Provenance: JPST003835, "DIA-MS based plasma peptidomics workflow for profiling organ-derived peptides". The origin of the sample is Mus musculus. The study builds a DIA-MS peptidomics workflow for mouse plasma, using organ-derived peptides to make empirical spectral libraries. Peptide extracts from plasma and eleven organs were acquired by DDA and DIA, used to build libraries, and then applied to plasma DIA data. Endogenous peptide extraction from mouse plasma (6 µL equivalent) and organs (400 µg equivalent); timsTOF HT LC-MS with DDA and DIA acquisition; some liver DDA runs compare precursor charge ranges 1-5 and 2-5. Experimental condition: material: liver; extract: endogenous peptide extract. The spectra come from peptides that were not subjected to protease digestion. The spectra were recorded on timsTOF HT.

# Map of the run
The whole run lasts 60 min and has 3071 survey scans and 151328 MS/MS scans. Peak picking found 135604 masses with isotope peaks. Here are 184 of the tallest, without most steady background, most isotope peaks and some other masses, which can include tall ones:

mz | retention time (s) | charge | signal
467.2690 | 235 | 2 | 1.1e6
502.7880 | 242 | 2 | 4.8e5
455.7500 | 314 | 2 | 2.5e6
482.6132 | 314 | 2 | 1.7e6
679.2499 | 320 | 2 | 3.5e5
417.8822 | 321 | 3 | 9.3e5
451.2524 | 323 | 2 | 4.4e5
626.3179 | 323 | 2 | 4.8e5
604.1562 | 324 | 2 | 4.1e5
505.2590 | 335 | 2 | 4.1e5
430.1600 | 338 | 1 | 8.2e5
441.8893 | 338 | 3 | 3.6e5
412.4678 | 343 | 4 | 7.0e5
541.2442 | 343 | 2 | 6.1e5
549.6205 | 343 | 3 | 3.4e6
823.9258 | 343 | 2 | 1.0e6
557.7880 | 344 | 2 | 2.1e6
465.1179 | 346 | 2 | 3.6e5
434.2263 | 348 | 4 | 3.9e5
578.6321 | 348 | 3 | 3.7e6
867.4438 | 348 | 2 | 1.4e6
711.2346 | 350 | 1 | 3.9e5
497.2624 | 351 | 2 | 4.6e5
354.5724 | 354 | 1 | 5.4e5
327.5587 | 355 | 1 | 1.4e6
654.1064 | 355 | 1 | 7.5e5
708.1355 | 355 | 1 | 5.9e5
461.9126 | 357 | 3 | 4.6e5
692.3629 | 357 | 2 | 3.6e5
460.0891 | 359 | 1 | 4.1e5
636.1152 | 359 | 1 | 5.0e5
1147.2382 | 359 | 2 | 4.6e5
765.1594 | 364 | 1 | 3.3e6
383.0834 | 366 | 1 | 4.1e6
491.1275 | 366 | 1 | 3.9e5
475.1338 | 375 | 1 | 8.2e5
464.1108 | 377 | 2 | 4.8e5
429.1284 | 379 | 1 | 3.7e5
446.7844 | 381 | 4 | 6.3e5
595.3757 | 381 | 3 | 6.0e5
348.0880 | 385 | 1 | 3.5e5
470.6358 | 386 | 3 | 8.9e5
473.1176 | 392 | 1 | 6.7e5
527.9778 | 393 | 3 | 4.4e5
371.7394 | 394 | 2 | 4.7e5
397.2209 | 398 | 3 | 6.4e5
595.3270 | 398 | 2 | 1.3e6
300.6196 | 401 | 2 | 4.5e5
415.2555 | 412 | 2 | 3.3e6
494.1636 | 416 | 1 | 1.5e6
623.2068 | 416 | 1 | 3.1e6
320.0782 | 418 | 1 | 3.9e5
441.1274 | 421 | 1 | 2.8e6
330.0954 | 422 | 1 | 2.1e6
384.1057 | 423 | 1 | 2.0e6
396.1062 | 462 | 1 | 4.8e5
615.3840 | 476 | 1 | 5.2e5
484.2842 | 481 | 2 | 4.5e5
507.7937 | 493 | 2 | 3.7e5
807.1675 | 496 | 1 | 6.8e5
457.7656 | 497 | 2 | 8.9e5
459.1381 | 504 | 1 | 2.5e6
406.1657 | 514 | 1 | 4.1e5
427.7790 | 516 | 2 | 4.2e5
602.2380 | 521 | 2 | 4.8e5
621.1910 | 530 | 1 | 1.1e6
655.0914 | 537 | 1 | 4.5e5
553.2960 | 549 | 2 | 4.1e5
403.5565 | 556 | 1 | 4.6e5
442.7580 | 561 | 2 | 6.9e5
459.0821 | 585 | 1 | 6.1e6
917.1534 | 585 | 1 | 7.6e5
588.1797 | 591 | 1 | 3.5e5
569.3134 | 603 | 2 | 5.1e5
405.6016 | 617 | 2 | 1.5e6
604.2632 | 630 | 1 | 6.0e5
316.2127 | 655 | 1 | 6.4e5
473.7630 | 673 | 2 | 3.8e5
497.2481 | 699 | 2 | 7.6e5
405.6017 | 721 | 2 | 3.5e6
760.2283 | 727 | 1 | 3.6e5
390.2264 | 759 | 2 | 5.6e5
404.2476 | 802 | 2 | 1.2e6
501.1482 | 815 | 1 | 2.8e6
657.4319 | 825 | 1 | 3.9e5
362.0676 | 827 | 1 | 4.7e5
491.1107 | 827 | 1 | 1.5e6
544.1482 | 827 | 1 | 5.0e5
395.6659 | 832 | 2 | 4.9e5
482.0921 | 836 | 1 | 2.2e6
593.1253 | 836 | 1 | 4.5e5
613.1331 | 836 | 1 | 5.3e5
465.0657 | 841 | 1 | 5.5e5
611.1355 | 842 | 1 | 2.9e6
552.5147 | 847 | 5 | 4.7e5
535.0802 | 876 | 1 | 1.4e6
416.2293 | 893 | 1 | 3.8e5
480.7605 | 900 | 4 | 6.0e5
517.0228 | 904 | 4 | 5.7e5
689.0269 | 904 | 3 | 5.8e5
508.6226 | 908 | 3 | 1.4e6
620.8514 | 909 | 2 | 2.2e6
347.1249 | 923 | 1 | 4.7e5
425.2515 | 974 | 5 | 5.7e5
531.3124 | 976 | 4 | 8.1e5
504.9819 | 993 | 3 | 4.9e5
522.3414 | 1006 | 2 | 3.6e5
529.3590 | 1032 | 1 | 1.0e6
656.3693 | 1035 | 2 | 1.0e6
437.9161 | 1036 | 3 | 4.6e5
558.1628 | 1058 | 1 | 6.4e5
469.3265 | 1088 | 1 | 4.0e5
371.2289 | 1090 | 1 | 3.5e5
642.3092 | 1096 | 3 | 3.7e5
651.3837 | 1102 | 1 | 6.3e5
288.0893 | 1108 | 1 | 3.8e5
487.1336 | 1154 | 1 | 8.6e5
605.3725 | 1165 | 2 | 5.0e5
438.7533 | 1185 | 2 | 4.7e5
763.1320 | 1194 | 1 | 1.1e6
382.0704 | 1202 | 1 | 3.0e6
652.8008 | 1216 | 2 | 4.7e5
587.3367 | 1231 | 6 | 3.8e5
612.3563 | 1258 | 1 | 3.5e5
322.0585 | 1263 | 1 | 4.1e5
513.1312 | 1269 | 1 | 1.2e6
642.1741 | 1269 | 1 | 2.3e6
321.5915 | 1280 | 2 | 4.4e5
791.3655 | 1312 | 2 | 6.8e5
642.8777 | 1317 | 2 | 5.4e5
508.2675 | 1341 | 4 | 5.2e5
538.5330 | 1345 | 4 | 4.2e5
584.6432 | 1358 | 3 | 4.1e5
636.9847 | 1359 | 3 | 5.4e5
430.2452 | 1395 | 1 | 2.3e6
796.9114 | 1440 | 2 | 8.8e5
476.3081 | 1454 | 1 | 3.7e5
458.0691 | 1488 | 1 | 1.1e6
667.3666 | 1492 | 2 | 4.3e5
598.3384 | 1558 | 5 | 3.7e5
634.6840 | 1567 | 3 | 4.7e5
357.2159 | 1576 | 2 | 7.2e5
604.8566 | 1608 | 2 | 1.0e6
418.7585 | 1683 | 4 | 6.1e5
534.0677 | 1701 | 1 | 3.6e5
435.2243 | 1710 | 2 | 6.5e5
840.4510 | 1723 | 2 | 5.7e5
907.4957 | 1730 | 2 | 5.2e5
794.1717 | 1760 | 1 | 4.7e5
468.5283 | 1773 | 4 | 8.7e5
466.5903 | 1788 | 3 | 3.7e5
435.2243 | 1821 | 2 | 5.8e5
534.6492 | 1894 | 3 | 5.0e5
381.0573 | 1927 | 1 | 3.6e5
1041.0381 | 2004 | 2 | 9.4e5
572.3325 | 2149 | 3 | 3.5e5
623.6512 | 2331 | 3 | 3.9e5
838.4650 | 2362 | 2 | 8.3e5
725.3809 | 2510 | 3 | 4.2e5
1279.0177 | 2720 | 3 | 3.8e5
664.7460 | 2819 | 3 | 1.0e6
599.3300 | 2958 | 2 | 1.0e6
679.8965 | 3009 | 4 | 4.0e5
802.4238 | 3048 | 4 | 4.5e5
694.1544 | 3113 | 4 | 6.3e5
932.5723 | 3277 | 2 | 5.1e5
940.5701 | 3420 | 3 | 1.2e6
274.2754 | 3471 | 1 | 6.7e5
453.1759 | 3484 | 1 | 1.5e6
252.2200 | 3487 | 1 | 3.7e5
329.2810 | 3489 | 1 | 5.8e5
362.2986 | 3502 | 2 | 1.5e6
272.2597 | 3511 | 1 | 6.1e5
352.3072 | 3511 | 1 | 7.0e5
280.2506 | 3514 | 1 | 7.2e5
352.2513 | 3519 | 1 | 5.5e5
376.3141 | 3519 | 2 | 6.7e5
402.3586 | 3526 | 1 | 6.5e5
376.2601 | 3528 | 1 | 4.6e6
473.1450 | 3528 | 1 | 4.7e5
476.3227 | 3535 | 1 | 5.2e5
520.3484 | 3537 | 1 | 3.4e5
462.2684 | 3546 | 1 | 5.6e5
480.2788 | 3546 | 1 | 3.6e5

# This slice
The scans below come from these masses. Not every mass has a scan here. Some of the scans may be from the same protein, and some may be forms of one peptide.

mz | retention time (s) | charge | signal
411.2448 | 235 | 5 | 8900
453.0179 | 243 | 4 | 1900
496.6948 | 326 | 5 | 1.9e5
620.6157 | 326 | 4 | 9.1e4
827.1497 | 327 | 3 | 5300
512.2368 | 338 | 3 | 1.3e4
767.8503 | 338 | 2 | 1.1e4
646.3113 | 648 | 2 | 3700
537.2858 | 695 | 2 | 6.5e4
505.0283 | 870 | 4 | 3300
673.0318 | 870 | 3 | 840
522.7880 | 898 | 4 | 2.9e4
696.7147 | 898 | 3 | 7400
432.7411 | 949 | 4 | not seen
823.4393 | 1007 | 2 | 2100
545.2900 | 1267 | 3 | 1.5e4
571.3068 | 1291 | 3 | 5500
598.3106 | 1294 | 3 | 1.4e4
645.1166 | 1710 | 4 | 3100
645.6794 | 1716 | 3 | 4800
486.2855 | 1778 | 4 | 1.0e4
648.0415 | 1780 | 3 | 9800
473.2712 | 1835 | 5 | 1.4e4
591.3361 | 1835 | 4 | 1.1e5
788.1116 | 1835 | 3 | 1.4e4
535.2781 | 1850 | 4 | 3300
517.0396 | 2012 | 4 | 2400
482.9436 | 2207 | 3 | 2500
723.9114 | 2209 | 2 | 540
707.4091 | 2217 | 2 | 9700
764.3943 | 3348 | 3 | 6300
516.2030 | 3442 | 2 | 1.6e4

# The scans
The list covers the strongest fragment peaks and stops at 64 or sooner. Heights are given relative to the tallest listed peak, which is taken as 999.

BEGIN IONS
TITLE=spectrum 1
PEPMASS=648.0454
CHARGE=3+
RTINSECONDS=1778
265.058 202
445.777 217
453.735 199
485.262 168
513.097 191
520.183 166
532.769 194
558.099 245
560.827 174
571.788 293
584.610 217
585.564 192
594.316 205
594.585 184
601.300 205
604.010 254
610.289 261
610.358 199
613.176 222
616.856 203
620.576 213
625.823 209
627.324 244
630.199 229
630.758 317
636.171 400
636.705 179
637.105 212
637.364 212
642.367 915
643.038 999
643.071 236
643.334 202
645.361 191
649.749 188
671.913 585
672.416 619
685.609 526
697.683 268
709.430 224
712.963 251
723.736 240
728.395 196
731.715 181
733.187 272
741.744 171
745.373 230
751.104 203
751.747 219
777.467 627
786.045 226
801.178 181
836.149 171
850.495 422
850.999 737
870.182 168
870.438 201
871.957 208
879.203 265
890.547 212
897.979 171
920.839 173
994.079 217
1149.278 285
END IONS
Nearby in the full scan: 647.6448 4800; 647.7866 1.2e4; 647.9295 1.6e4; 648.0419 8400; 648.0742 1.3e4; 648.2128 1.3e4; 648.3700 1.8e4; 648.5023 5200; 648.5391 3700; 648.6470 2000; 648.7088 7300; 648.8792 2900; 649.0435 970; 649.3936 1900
Fragment assignments:
445.777 → y7++
453.735 → b8-H2O++
642.367 → prec-NH3+++
671.913 → y11++
672.416 → y11++ iso1
777.467 → y6
850.495 → y14++
850.999 → y14++ iso1
890.547 → y7
Candidates: {"NKELDPVQKLFVDKIR": "high"}
From: ATP synthase peripheral stalk subunit F6, mitochondrial (Atp5pf, P97450)

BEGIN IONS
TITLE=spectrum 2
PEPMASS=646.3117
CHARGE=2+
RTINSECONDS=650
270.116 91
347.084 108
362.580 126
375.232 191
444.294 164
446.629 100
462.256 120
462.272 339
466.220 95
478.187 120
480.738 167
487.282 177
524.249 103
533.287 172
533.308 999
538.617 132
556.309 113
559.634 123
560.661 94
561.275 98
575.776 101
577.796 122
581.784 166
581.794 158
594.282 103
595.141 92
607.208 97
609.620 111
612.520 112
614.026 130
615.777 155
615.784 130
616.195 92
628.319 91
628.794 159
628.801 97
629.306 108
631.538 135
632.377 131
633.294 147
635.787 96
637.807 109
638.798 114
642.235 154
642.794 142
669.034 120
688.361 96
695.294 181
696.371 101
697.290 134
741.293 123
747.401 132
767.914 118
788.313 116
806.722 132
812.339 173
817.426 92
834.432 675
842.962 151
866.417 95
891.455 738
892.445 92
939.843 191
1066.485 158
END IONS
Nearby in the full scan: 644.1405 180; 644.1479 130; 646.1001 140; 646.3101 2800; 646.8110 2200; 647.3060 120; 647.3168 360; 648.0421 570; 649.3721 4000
Fragment assignments:
375.232 → y3
462.272 → y4
480.738 → y10-H2O++
524.249 → y11-H2O++
533.308 → y5
581.784 → y12++
632.377 → y6
637.807 → prec-NH3++
642.235 → b7-H2O
741.293 → b8-H2O
747.401 → y7
812.339 → b9-H2O
834.432 → y8
891.455 → y9
Candidates: {"EPSSGSDVASIRS": "very high"}
From: Very long-chain specific acyl-CoA dehydrogenase, mitochondrial (Acadvl, P50544)

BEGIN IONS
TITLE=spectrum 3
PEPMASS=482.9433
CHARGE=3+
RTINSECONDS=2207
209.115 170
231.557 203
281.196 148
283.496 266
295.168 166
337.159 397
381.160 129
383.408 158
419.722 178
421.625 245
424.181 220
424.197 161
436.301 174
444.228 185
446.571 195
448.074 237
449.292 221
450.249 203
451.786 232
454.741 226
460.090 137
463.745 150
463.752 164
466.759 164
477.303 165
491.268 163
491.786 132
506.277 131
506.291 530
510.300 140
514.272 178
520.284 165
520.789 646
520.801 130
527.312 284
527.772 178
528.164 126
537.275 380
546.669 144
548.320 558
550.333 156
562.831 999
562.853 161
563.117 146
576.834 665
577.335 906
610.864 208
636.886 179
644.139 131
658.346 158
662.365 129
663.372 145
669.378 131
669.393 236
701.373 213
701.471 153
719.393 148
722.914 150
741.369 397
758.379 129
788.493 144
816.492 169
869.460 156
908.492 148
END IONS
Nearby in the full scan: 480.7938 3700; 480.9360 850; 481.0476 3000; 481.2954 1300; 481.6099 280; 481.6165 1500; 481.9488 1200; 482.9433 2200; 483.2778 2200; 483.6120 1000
Fragment assignments:
295.168 → y2
337.159 → b3
424.197 → b4
454.741 → b9-H2O++
463.745 → b9++
520.284 → b10++
537.275 → b5
576.834 → b11++
577.335 → b11++ iso1
610.864 → y11-H2O++
741.369 → b7
869.460 → b8
908.492 → b9-H2O
Candidates: {"AHQSIGFKGILLY": "very high"}
From: Very long-chain specific acyl-CoA dehydrogenase, mitochondrial (Acadvl, P50544)

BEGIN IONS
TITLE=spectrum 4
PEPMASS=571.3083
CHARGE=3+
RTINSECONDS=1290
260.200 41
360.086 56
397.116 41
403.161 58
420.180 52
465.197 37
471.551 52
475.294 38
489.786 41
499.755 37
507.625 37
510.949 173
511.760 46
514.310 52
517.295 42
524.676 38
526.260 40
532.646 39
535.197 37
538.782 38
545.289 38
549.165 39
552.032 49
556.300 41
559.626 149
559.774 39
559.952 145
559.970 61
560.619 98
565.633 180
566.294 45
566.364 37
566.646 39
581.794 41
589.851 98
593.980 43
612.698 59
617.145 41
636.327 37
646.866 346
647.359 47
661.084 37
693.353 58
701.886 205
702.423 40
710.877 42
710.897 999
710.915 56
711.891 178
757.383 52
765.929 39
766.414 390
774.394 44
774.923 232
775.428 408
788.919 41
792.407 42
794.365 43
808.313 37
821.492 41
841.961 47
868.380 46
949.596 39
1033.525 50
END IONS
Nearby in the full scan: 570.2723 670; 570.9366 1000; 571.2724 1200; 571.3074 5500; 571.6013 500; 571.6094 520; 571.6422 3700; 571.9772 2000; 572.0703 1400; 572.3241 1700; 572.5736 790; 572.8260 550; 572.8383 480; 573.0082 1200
Fragment assignments:
260.200 → y2
403.161 → b3-NH3
420.180 → b3
475.294 → y7++
565.633 → prec-NH3+++
646.866 → y10++
701.886 → y11-H2O++
710.897 → y11++
765.929 → y12-H2O++
766.414 → y12-NH3++
774.394 → b12-H2O++
774.923 → y12++
775.428 → y12++ iso1
949.596 → y7
Candidates: {"YQQDLDRELYKLK": "high"}
From: ATP synthase peripheral stalk subunit F6, mitochondrial (Atp5pf, P97450)

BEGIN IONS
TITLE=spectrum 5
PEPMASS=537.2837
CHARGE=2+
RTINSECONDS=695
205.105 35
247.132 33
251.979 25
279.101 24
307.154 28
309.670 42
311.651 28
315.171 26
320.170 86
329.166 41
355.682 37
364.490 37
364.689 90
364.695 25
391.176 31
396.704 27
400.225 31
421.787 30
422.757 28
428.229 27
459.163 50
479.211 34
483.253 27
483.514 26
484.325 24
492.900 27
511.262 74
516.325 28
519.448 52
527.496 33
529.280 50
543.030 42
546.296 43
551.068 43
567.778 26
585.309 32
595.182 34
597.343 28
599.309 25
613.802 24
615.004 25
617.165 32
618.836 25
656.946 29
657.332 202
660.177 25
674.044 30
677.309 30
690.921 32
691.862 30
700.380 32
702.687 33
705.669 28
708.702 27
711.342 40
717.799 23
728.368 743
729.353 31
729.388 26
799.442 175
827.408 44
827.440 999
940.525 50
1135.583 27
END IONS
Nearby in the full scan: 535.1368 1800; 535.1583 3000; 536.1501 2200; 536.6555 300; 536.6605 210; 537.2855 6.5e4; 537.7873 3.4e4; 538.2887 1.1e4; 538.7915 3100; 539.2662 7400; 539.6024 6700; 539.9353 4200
Fragment assignments:
247.132 → y2
320.170 → b6-H2O++
329.166 → b6++
355.682 → b7-H2O++
364.689 → b7++
428.229 → b4
511.262 → b5-H2O
529.280 → b5
657.332 → b6
700.380 → a7
711.342 → b7-NH3
728.368 → b7
799.442 → a8
827.440 → b8
940.525 → b9
Candidates: {"AREATQAVLD": "very high"}
From: Very long-chain specific acyl-CoA dehydrogenase, mitochondrial (Acadvl, P50544)

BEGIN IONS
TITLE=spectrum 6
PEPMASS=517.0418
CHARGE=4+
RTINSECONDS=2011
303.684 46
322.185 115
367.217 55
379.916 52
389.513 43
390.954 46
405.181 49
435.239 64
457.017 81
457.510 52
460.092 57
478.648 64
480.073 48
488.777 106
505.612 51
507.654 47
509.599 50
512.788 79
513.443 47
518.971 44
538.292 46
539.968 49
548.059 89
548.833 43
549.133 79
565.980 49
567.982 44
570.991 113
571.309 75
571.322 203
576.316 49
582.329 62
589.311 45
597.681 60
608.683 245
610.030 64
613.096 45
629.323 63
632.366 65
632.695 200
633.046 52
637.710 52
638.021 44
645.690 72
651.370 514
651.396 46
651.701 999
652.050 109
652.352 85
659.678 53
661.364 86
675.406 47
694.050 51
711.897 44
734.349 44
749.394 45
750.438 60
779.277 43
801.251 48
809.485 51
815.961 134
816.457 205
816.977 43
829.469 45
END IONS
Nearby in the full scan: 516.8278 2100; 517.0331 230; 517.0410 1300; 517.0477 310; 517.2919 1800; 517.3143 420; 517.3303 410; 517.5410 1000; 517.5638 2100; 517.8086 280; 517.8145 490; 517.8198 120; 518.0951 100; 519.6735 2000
Fragment assignments: none made
Candidates: unknown

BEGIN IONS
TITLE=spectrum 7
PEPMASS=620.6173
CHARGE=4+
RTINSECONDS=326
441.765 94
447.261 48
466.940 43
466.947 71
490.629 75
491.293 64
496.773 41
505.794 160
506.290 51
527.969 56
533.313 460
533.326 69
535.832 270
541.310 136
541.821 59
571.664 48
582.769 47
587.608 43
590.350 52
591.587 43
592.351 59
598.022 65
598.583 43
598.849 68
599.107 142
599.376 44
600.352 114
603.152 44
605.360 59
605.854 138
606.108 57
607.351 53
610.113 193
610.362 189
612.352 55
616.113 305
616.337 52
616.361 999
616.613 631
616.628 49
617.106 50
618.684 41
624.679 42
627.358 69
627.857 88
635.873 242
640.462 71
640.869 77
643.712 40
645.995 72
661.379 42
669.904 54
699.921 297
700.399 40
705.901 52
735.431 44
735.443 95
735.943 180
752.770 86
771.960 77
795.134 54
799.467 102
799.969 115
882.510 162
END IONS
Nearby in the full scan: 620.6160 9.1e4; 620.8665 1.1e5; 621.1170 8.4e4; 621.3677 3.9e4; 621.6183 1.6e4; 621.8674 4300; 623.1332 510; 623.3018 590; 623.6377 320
Fragment assignments:
441.765 → b8++
466.947 → y12+++
490.629 → y13+++
505.794 → b10++
533.313 → y5
535.832 → y9++
541.310 → b11++
571.664 → y16+++
600.352 → y10++
605.360 → b12++
616.113 → prec-H2O++++
616.361 → prec-NH3++++
616.613 → prec-NH3++++ iso1
627.358 → y11-NH3++
627.857 → y11-NH3++ iso1
635.873 → y11++
640.869 → b13++
699.921 → y12++
735.431 → y13++
799.467 → y15++
799.969 → y15++ iso1
882.510 → b8
Candidates: {"PKRKVSADGAAKAEPKRRSARLS": "high"}
From: Non-histone chromosomal protein HMG-14 (Hmgn1, P18608)

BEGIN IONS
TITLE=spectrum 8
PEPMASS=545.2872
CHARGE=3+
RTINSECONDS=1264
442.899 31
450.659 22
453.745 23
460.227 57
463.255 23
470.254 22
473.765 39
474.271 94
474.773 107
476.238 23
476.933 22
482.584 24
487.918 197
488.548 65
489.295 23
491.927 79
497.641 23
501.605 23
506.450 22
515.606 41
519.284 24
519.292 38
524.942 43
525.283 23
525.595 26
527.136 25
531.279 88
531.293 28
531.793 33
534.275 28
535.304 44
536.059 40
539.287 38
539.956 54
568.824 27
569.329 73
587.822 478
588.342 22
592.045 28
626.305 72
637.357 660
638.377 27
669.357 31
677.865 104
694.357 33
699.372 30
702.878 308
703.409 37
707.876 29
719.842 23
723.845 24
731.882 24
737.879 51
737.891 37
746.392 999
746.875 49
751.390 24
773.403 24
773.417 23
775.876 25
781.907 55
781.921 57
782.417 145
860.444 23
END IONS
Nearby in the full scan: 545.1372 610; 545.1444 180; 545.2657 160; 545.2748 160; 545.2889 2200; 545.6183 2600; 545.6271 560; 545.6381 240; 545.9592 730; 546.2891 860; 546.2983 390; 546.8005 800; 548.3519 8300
Fragment assignments:
460.227 → b5
473.765 → y7++
531.279 → y8++
539.287 → prec-H2O+++
587.822 → y9++
637.357 → y10++
694.357 → y11-NH3++
702.878 → y11++
737.879 → y12-NH3++
746.392 → y12++
773.403 → y13-NH3++
781.907 → y13++
Candidates: {"AASMVLDYTTRRIH": "very high"}
From: Bifunctional UDP-N-acetylglucosamine 2-epimerase/N-acetylmannosamine kinase (Gne, Q91WG8)

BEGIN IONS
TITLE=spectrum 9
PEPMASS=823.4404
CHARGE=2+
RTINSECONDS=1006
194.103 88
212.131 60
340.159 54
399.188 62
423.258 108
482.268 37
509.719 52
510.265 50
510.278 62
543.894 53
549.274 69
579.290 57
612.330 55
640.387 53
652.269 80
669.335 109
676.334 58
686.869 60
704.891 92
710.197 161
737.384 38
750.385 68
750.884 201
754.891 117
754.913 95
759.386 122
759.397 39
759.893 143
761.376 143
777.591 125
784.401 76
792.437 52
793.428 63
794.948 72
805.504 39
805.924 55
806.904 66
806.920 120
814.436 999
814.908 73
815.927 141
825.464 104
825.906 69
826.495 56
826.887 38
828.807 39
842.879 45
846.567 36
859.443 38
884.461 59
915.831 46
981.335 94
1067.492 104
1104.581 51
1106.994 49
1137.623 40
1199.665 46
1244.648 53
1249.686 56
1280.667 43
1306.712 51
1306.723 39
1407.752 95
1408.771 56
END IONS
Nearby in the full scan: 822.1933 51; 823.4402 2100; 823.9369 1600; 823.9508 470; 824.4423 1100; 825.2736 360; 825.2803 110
Fragment assignments:
340.159 → b3
423.258 → y3
482.268 → a5
510.265 → b5
579.290 → b6-H2O
750.385 → b13++
754.913 → y13++
814.436 → prec-H2O++
1249.686 → y10
1306.712 → y11
1407.752 → y12
Candidates: {"HTTGLSLNNERLYK": "very high"}
From: Microsomal triglyceride transfer protein large subunit (Mttp, O08601)

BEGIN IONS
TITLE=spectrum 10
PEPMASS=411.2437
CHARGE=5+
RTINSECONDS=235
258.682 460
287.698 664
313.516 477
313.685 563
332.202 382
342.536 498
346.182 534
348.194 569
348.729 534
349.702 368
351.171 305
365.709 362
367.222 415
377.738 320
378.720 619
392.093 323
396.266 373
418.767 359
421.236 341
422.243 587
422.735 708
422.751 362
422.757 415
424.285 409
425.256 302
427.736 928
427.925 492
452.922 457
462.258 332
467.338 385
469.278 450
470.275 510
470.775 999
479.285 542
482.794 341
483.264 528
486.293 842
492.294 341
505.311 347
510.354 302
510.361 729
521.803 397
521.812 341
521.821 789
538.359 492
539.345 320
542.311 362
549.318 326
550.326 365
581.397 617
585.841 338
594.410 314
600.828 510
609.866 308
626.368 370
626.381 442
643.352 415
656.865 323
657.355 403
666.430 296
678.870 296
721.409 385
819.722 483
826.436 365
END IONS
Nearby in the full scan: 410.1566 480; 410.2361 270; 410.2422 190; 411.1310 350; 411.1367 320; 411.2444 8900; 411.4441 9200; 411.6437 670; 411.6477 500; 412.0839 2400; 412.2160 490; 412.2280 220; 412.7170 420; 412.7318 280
Compared with scan 7, the neutral mass is about 427.26 Da lighter. Moved by the same mass, divided by the ion's charge: that scan's y11++ to 422.243 (y7++ here), y12++ to 486.293 (y8++ here), y13++ to 521.812 (y9++ here), y15++ to 585.841 (y11++ here).
Fragment assignments:
313.685 → y5-NH3++
348.729 → b6++
422.243 → y7++
452.922 → y13+++
470.275 → b9++
486.293 → y8++
510.354 → b4
521.812 → y9++
585.841 → y11++
626.368 → y5-NH3
643.352 → y12++
678.870 → y13++
Candidates: {"PKRKVSADGAAKAEPKRRS": "high"}
From: Non-histone chromosomal protein HMG-14 (Hmgn1, P18608)

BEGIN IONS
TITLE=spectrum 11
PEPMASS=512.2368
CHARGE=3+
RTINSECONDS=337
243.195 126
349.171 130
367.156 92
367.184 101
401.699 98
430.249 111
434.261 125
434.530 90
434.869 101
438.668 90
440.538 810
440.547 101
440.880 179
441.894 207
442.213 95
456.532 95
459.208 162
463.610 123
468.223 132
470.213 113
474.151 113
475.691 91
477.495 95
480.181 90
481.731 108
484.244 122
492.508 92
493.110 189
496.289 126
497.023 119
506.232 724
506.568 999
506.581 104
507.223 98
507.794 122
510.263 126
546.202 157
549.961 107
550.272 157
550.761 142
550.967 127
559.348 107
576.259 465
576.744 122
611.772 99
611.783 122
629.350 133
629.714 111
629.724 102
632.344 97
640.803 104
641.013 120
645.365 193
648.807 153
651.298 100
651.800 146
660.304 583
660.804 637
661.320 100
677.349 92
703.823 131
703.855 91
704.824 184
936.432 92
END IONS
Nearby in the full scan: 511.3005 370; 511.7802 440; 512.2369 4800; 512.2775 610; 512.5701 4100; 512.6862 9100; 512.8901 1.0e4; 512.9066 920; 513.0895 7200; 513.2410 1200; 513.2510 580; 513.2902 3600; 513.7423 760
Fragment assignments:
349.171 → y3
367.156 → b4-NH3
440.538 → y12+++
459.208 → y8-H2O++
468.223 → y8++
506.232 → prec-H2O+++
506.568 → prec-NH3+++
576.259 → y10++
611.772 → y11++
648.807 → b12-H2O++
651.298 → y12-H2O++
651.800 → y12-NH3++
660.304 → y12++
660.804 → y12++ iso1
677.349 → y6
703.823 → y13++
Candidates: {"QSPASEEEKEAKSD": "very high"}
From: Non-histone chromosomal protein HMG-14 (Hmgn1, P18608)

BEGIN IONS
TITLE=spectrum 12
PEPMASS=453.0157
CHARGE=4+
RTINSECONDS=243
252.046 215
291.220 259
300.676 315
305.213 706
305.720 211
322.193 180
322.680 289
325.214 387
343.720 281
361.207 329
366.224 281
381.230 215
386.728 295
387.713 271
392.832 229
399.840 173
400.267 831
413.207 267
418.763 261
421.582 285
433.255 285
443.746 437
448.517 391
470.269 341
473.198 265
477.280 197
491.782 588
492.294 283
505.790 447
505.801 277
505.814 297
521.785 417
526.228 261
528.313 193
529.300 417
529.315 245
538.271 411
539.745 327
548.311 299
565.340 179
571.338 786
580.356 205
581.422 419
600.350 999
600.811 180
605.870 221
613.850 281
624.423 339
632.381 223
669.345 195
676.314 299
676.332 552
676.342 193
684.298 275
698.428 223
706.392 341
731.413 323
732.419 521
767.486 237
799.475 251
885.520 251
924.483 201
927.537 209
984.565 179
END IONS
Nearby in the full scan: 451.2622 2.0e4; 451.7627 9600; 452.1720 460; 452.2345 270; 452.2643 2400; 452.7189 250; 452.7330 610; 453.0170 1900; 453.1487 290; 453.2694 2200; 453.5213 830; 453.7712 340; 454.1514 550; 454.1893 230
Relative to scan 10, this peptide measures about 243.15 Da lighter. Recurring here: that scan's b9++. Moved by the same mass, divided by the ion's charge: scan 10's y7++ to 300.676 (y5++ here), y12++ to 521.785 (y10++ here).
Fragment assignments:
300.676 → y5++
305.213 → b5++
361.207 → b11+++
400.267 → y3
433.255 → b8-NH3++
448.517 → prec-H2O++++
470.269 → b9++
505.790 → b10++
521.785 → y10++
529.315 → y4
571.338 → y16+++
600.350 → y5
600.811 → y12++
767.486 → b7
799.475 → y7
927.537 → y9
Candidates: {"PKRKVSADGAAKAEPKR": "very high"}
From: Non-histone chromosomal protein HMG-14 (Hmgn1, P18608)

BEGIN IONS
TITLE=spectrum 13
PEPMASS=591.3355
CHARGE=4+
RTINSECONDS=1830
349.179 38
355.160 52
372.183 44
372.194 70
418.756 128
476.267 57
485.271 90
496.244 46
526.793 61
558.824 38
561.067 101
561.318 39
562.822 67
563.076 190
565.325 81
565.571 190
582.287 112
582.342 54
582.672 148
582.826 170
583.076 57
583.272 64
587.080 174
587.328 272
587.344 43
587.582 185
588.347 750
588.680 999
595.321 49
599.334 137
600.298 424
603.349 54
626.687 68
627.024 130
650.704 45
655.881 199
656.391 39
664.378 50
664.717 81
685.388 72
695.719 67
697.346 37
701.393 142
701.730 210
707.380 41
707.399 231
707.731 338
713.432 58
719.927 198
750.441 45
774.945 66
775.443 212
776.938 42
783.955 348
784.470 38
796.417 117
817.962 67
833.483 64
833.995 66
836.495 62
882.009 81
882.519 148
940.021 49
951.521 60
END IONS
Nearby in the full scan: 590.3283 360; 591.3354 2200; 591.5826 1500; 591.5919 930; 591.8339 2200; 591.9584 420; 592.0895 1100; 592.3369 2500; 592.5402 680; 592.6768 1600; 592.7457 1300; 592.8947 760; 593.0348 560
Fragment assignments:
349.179 → b6++
355.160 → b3-NH3
372.183 → b3
418.756 → y6++
476.267 → y7++
485.271 → b4
526.793 → b9++
562.822 → y18++++
582.287 → b5-H2O
583.272 → b5-NH3
587.080 → prec-NH3++++
587.328 → prec-NH3++++ iso1
587.582 → prec-NH3++++ iso2
588.347 → y14+++
588.680 → y14+++ iso1
595.321 → y4
599.334 → y9++
600.298 → b5
626.687 → y15+++
627.024 → y15+++ iso1
655.881 → y10++
664.378 → y16+++
664.717 → y16+++ iso1
697.346 → b6
707.399 → y17+++
707.731 → y17+++ iso1
713.432 → internal PVQKLF
719.927 → y11++
774.945 → y12-H2O++
775.443 → y12-NH3++
783.955 → y12++
796.417 → b7
833.483 → y13++
836.495 → y6
882.009 → y14++
951.521 → y7
Candidates: {"NKELDPVQKLFVDKIREYK": "very high"}
From: ATP synthase peripheral stalk subunit F6, mitochondrial (Atp5pf, P97450)

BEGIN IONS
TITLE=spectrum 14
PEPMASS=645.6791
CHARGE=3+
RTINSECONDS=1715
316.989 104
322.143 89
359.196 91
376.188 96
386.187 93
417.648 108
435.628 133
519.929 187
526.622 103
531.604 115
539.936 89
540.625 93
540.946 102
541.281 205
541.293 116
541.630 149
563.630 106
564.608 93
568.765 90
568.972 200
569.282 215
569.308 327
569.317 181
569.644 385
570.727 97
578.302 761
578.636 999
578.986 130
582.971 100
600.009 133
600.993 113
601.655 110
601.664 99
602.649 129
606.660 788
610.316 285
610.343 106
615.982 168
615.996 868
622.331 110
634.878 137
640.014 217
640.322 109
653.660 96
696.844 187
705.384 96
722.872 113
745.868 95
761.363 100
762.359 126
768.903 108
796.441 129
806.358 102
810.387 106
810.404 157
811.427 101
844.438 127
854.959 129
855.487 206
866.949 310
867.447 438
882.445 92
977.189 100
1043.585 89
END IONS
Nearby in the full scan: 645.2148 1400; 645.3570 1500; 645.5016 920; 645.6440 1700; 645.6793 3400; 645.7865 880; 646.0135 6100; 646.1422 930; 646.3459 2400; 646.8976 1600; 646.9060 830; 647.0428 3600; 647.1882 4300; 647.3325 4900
Fragment assignments:
568.765 → b10++
640.014 → prec-NH3+++
696.844 → b12++
761.363 → b7-H2O
810.404 → b14++
854.959 → y15++
866.949 → b15++
867.447 → b15++ iso1
1043.585 → y9
Candidates: {"PEINTSHLDEKQVQLLA": "high"}
From: Isopentenyl-diphosphate Delta-isomerase 1 (Idi1, P58044)

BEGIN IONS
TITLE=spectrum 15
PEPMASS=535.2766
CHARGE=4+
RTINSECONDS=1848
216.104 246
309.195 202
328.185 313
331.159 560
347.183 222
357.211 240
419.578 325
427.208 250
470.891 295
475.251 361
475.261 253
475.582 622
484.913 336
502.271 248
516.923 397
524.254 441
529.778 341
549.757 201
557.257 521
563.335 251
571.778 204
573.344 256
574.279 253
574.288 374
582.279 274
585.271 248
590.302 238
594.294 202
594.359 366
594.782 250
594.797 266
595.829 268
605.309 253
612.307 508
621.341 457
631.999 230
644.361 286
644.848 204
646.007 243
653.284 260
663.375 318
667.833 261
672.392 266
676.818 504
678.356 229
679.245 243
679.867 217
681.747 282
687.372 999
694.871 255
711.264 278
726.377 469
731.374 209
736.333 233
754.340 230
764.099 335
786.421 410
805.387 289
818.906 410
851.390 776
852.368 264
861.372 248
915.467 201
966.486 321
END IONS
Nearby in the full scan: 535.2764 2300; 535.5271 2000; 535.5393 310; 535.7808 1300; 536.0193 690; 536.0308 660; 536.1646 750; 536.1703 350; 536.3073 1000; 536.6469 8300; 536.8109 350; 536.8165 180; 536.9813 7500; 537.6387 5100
Fragment assignments:
328.185 → internal VID
331.159 → y3
357.211 → internal IDK
529.778 → b9-H2O++
557.257 → y5-NH3
574.279 → y5
595.829 → y10++
612.307 → b10++
621.341 → b5
644.361 → y11++
667.833 → b11-H2O++
676.818 → b11++
678.356 → b17+++
687.372 → y6
726.377 → b12++
786.421 → y7
851.390 → b7
915.467 → y8
Candidates: {"PTFKFDDPKFEVIDKPQS": "very high"}
From: ATP synthase peripheral stalk subunit F6, mitochondrial (Atp5pf, P97450)

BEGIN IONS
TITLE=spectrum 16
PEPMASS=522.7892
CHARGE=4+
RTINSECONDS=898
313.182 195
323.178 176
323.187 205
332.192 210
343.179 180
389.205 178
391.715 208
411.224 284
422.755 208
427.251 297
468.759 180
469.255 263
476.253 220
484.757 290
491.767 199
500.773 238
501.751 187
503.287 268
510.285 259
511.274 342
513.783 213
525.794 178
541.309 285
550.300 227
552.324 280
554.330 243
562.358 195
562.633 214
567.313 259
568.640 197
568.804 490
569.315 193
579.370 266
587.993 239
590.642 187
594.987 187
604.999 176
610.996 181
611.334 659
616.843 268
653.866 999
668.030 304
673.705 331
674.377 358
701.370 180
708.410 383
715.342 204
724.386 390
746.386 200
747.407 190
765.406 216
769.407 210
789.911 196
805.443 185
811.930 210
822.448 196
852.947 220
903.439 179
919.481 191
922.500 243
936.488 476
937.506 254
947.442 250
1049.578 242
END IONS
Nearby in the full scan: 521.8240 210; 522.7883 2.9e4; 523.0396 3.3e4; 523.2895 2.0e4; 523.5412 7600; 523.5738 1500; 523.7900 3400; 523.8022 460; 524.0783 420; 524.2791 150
Fragment assignments:
323.187 → internal KGH
391.715 → b8++
411.224 → b9-H2O++
511.274 → b11-H2O++
568.804 → y9++
579.370 → y4
610.996 → y16+++
616.843 → y10-NH3++
653.866 → y11++
708.410 → y5
746.386 → b15-H2O++
822.448 → y6
919.481 → y7-NH3
936.488 → y7
1049.578 → y8
Candidates: {"ASVKGHTTGLSLNNERLYK": "high"}
From: Microsomal triglyceride transfer protein large subunit (Mttp, O08601)

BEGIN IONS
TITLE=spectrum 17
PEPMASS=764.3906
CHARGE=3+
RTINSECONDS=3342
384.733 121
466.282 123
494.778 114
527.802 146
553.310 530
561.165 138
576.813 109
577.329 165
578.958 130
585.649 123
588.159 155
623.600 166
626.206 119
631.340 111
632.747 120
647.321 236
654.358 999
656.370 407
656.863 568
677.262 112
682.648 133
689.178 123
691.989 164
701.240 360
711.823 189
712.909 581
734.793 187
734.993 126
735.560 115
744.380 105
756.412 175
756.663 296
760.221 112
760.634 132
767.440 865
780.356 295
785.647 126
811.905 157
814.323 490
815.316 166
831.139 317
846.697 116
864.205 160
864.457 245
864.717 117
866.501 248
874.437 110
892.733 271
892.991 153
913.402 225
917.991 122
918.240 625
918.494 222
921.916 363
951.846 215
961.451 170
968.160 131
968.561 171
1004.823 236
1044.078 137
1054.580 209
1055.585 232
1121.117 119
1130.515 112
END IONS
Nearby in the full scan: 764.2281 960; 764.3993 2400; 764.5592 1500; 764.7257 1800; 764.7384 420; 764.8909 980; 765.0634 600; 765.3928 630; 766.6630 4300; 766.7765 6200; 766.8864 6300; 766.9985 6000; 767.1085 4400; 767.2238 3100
Fragment assignments:
553.310 → b5
654.358 → b6
Candidates: {"LGERPTAKSHRACYRAM(+15.99)TNL": "low"}
From: Processing of 1, ribonuclease P/MRP family, (S. cerevisiae) (Pop1, Q8K205), if the peptide is right

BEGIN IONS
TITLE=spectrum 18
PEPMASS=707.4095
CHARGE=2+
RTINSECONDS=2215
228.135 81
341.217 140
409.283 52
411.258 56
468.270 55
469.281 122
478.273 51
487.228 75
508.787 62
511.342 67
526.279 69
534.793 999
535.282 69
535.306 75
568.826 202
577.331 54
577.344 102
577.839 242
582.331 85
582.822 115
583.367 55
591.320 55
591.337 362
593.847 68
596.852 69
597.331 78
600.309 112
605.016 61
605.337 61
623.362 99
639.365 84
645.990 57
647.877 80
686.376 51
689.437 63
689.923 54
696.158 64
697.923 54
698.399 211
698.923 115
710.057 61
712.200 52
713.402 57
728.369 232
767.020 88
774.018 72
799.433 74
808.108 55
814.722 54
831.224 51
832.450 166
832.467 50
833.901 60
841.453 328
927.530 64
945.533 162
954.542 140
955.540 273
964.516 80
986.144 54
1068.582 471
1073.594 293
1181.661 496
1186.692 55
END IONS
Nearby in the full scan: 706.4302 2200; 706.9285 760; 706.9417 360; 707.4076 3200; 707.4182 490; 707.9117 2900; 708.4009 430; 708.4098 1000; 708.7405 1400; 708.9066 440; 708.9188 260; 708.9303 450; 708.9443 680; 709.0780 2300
Fragment assignments:
228.135 → b2
341.217 → b3
468.270 → b8-H2O++
469.281 → b4
487.228 → internal RSQD
526.279 → b9-NH3++
534.793 → b9++
582.331 → b10-H2O++
582.822 → b10-NH3++
591.337 → b10++
593.847 → y10++
639.365 → b11-NH3++
647.877 → b11++
698.399 → prec-H2O++
832.450 → y7
927.530 → y8-H2O
945.533 → y8
1068.582 → b9
1073.594 → y9
1181.661 → b10
1186.692 → y10
Candidates: {"NLLQLRSQDLLT": "very high"}
From: Cytochrome P450 2F2 (Cyp2f2, P33267)

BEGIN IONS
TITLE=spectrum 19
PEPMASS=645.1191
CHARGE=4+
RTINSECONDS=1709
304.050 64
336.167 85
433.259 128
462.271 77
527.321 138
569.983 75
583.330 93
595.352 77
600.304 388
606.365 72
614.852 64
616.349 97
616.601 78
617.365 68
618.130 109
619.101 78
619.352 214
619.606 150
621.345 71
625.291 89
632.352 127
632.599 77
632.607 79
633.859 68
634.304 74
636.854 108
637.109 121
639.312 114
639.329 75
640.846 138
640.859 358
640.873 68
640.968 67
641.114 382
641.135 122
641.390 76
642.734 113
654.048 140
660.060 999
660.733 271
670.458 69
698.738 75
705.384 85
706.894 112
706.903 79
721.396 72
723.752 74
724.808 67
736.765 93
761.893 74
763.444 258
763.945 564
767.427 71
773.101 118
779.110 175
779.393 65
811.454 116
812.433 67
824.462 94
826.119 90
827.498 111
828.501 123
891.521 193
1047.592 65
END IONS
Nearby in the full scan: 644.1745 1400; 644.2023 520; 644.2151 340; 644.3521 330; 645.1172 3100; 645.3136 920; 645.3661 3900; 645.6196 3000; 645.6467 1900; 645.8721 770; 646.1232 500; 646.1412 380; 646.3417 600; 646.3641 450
Compared with scan 13, this peptide measures about 215.13 Da heavier. The peaks in common include scan 13's b5. Moved by the same mass, divided by the ion's charge: scan 13's y9++ to 706.894 (y11++ here), y10++ to 763.444 (y12++ here), y11++ to 827.498 (y13++ here), y12++ to 891.521 (y14++ here), y14+++ to 660.060 (y16+++ here).
Fragment assignments:
462.271 → y7++
583.330 → b10++
600.304 → b5
640.859 → prec-NH3++++
641.114 → prec-NH3++++ iso1
660.060 → y16+++
706.894 → y11++
763.444 → y12++
779.110 → y19+++
779.393 → b7-NH3
827.498 → y13++
891.521 → y14++
Candidates: {"NKELDPVQKLFVDKIREYKSK": "high"}
From: ATP synthase peripheral stalk subunit F6, mitochondrial (Atp5pf, P97450)

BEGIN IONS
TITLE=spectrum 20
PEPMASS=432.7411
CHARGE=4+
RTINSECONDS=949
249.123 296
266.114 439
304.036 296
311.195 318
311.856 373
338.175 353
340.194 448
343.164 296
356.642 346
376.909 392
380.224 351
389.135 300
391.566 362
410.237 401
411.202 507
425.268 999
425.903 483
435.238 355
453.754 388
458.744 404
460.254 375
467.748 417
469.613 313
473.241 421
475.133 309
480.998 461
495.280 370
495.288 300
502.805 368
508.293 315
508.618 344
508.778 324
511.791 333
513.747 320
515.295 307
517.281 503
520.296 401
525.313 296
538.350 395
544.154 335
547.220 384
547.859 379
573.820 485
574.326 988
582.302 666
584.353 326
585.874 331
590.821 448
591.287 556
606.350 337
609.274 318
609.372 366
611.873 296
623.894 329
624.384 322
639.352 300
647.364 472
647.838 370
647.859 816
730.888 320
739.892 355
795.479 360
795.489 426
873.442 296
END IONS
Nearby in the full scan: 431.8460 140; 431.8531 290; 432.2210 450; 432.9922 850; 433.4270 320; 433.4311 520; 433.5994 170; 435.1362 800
Fragment assignments:
425.268 → y3
435.238 → b4
515.295 → y8-H2O++
538.350 → y4
573.820 → y9++
582.302 → b5
647.364 → y10++
730.888 → y12-NH3++
795.479 → y6
Candidates: {"HLSPFVDHEKIHRL": "high"}
From: Isopentenyl-diphosphate Delta-isomerase 1 (Idi1, P58044)

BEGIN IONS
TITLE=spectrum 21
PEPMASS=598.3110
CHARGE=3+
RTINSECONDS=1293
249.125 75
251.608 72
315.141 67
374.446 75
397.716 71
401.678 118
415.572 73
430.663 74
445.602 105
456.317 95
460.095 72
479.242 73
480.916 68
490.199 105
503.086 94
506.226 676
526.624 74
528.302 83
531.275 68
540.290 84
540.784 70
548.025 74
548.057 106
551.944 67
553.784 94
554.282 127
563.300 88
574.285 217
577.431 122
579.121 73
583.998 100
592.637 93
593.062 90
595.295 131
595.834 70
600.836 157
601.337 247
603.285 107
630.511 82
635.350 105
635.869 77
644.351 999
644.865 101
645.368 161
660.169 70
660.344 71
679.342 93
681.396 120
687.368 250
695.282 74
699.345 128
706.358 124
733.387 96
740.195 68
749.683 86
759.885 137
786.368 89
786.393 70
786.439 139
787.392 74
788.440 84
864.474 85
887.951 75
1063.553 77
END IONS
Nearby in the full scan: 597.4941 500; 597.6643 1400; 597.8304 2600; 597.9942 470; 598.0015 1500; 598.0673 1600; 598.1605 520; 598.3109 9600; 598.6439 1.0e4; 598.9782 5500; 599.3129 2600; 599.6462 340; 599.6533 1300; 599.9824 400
Relative to scan 15, this peptide measures about 345.17 Da lighter. The peaks in common include scan 15's y5, y6, y7, y10++ and y11++. Shifted by that mass, divided by the ion's charge: that scan's b7 to 506.226 (b4 here), b12++ to 553.784 (b9++ here).
Fragment assignments:
506.226 → b4
553.784 → b9++
554.282 → b9++ iso1
574.285 → y5
592.637 → prec-NH3+++
595.834 → y10++
601.337 → internal PKFEV
603.285 → b5
635.350 → y11-H2O++
644.351 → y11++
687.368 → y6
786.439 → y7
Candidates: {"KFDDPKFEVIDKPQS": "high"}
From: ATP synthase peripheral stalk subunit F6, mitochondrial (Atp5pf, P97450)

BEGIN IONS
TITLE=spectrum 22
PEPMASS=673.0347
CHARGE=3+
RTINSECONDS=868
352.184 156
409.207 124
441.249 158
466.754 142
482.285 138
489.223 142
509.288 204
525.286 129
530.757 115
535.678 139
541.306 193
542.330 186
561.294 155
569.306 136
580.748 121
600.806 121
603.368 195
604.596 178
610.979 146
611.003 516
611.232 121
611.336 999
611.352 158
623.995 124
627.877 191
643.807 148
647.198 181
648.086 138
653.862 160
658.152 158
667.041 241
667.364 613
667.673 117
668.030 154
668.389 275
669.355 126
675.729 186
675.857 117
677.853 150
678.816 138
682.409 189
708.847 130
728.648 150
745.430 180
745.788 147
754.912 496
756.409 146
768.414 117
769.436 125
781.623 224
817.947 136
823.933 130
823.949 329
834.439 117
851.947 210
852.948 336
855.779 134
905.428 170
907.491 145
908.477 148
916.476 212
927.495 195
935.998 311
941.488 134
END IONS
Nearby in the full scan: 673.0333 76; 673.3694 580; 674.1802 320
Fragment assignments:
441.249 → b9++
509.288 → b5
525.286 → y8++
541.306 → b11++
611.003 → y16+++
611.336 → y16+++ iso1
653.862 → y11++
667.041 → prec-H2O+++
667.364 → prec-NH3+++
754.912 → y13++
768.414 → b8
851.947 → y15++
907.491 → y16-NH3++
927.495 → b17-NH3++
935.998 → b17++
Candidates: {"SVKGHTTGLSLNNERLYK": "high"}
From: Microsomal triglyceride transfer protein large subunit (Mttp, O08601)

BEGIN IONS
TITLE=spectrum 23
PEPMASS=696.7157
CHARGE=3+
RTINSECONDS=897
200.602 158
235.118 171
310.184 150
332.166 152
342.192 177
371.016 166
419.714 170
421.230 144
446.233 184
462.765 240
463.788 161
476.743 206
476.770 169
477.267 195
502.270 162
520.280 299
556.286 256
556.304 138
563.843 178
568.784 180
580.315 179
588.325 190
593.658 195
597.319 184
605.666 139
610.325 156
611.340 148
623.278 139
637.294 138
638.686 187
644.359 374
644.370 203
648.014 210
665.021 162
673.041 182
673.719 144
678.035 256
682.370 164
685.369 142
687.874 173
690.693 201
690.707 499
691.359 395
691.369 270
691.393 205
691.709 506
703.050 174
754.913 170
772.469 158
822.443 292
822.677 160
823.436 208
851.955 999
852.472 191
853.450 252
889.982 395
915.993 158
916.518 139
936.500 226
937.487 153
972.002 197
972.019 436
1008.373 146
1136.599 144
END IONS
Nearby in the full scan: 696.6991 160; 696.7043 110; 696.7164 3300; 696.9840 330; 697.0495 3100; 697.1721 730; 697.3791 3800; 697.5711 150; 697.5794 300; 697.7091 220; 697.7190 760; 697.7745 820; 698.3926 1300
Relative to scan 22, the neutral mass is about 71.04 Da heavier. Shared peaks include scan 22's y13++ and y15++. Shifted by that mass, divided by the ion's charge: that scan's b9++ to 476.770 (b10++ here).
Fragment assignments:
476.770 → b10++
477.267 → b10++ iso1
520.280 → b11++
580.315 → b6
690.707 → prec-H2O+++
691.369 → y5-NH3
754.913 → y13++
822.443 → y6
823.436 → y14++
851.955 → y15++
889.982 → b17++
915.993 → y16++
936.500 → y7
1136.599 → y9
Candidates: {"ASVKGHTTGLSLNNERLYK": "very high"}
From: Microsomal triglyceride transfer protein large subunit (Mttp, O08601)

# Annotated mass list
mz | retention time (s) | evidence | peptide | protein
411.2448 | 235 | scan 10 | PKRKVSADGAAKAEPKRRS | Hmgn1
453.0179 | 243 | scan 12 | PKRKVSADGAAKAEPKR | Hmgn1
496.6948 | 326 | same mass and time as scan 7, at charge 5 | PKRKVSADGAAKAEPKRRSARLS | Hmgn1
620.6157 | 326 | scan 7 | PKRKVSADGAAKAEPKRRSARLS | Hmgn1
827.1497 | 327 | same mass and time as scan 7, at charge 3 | PKRKVSADGAAKAEPKRRSARLS | Hmgn1
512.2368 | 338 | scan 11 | QSPASEEEKEAKSD | Hmgn1
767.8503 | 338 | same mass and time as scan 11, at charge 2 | QSPASEEEKEAKSD | Hmgn1
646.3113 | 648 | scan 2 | EPSSGSDVASIRS | Acadvl
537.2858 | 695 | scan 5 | AREATQAVLD | Acadvl
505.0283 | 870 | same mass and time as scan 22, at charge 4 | SVKGHTTGLSLNNERLYK | Mttp
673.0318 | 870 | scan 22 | SVKGHTTGLSLNNERLYK | Mttp
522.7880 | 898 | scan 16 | ASVKGHTTGLSLNNERLYK | Mttp
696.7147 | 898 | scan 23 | ASVKGHTTGLSLNNERLYK | Mttp
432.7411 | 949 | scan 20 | HLSPFVDHEKIHRL | Idi1
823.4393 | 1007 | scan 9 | HTTGLSLNNERLYK | Mttp
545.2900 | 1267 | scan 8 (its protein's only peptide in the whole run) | AASMVLDYTTRRIH | Gne (rests on one peptide)
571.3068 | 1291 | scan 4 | YQQDLDRELYKLK | Atp5pf
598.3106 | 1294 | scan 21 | KFDDPKFEVIDKPQS | Atp5pf
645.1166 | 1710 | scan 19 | NKELDPVQKLFVDKIREYKSK | Atp5pf
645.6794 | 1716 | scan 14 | PEINTSHLDEKQVQLLA | Idi1
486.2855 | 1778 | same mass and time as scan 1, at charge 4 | NKELDPVQKLFVDKIR | Atp5pf
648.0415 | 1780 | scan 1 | NKELDPVQKLFVDKIR | Atp5pf
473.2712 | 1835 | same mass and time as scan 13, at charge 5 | NKELDPVQKLFVDKIREYK | Atp5pf
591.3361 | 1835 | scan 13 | NKELDPVQKLFVDKIREYK | Atp5pf
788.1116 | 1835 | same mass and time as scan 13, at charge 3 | NKELDPVQKLFVDKIREYK | Atp5pf
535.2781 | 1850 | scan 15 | PTFKFDDPKFEVIDKPQS | Atp5pf
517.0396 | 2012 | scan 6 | unknown | -
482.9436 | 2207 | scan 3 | AHQSIGFKGILLY | Acadvl
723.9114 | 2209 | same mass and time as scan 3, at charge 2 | AHQSIGFKGILLY | Acadvl
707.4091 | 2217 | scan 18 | NLLQLRSQDLLT | Cyp2f2
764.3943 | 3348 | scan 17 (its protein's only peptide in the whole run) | LGERPTAKSHRACYRAM(+15.99)TNL (uncertain) | Pop1, if the peptide is right (rests on one peptide)
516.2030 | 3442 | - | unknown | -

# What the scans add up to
- Scans 1, 4, 13, 15, 19 and 21: 6 peptides of ATP synthase peripheral stalk subunit F6, mitochondrial (Atp5pf, P97450). These scans cover residues 33-53, 67-79 and 91-108 of its 108 residues.
- Scans 2, 3 and 5: 3 peptides of Very long-chain specific acyl-CoA dehydrogenase, mitochondrial (Acadvl, P50544). These scans cover residues 42-51, 181-193 and 219-231 of its 656 residues.
- Scans 7, 10, 11 and 12: 4 peptides of Non-histone chromosomal protein HMG-14 (Hmgn1, P18608). These scans cover residues 2-24 and 83-96 of its 96 residues.
- Scans 9, 16, 22 and 23: 3 peptides of Microsomal triglyceride transfer protein large subunit (Mttp, O08601). These scans cover residues 17-35 of its 894 residues.
- Scans 14 and 20: 2 peptides of Isopentenyl-diphosphate Delta-isomerase 1 (Idi1, P58044). These scans cover residues 2-18 and 214-227 of its 227 residues.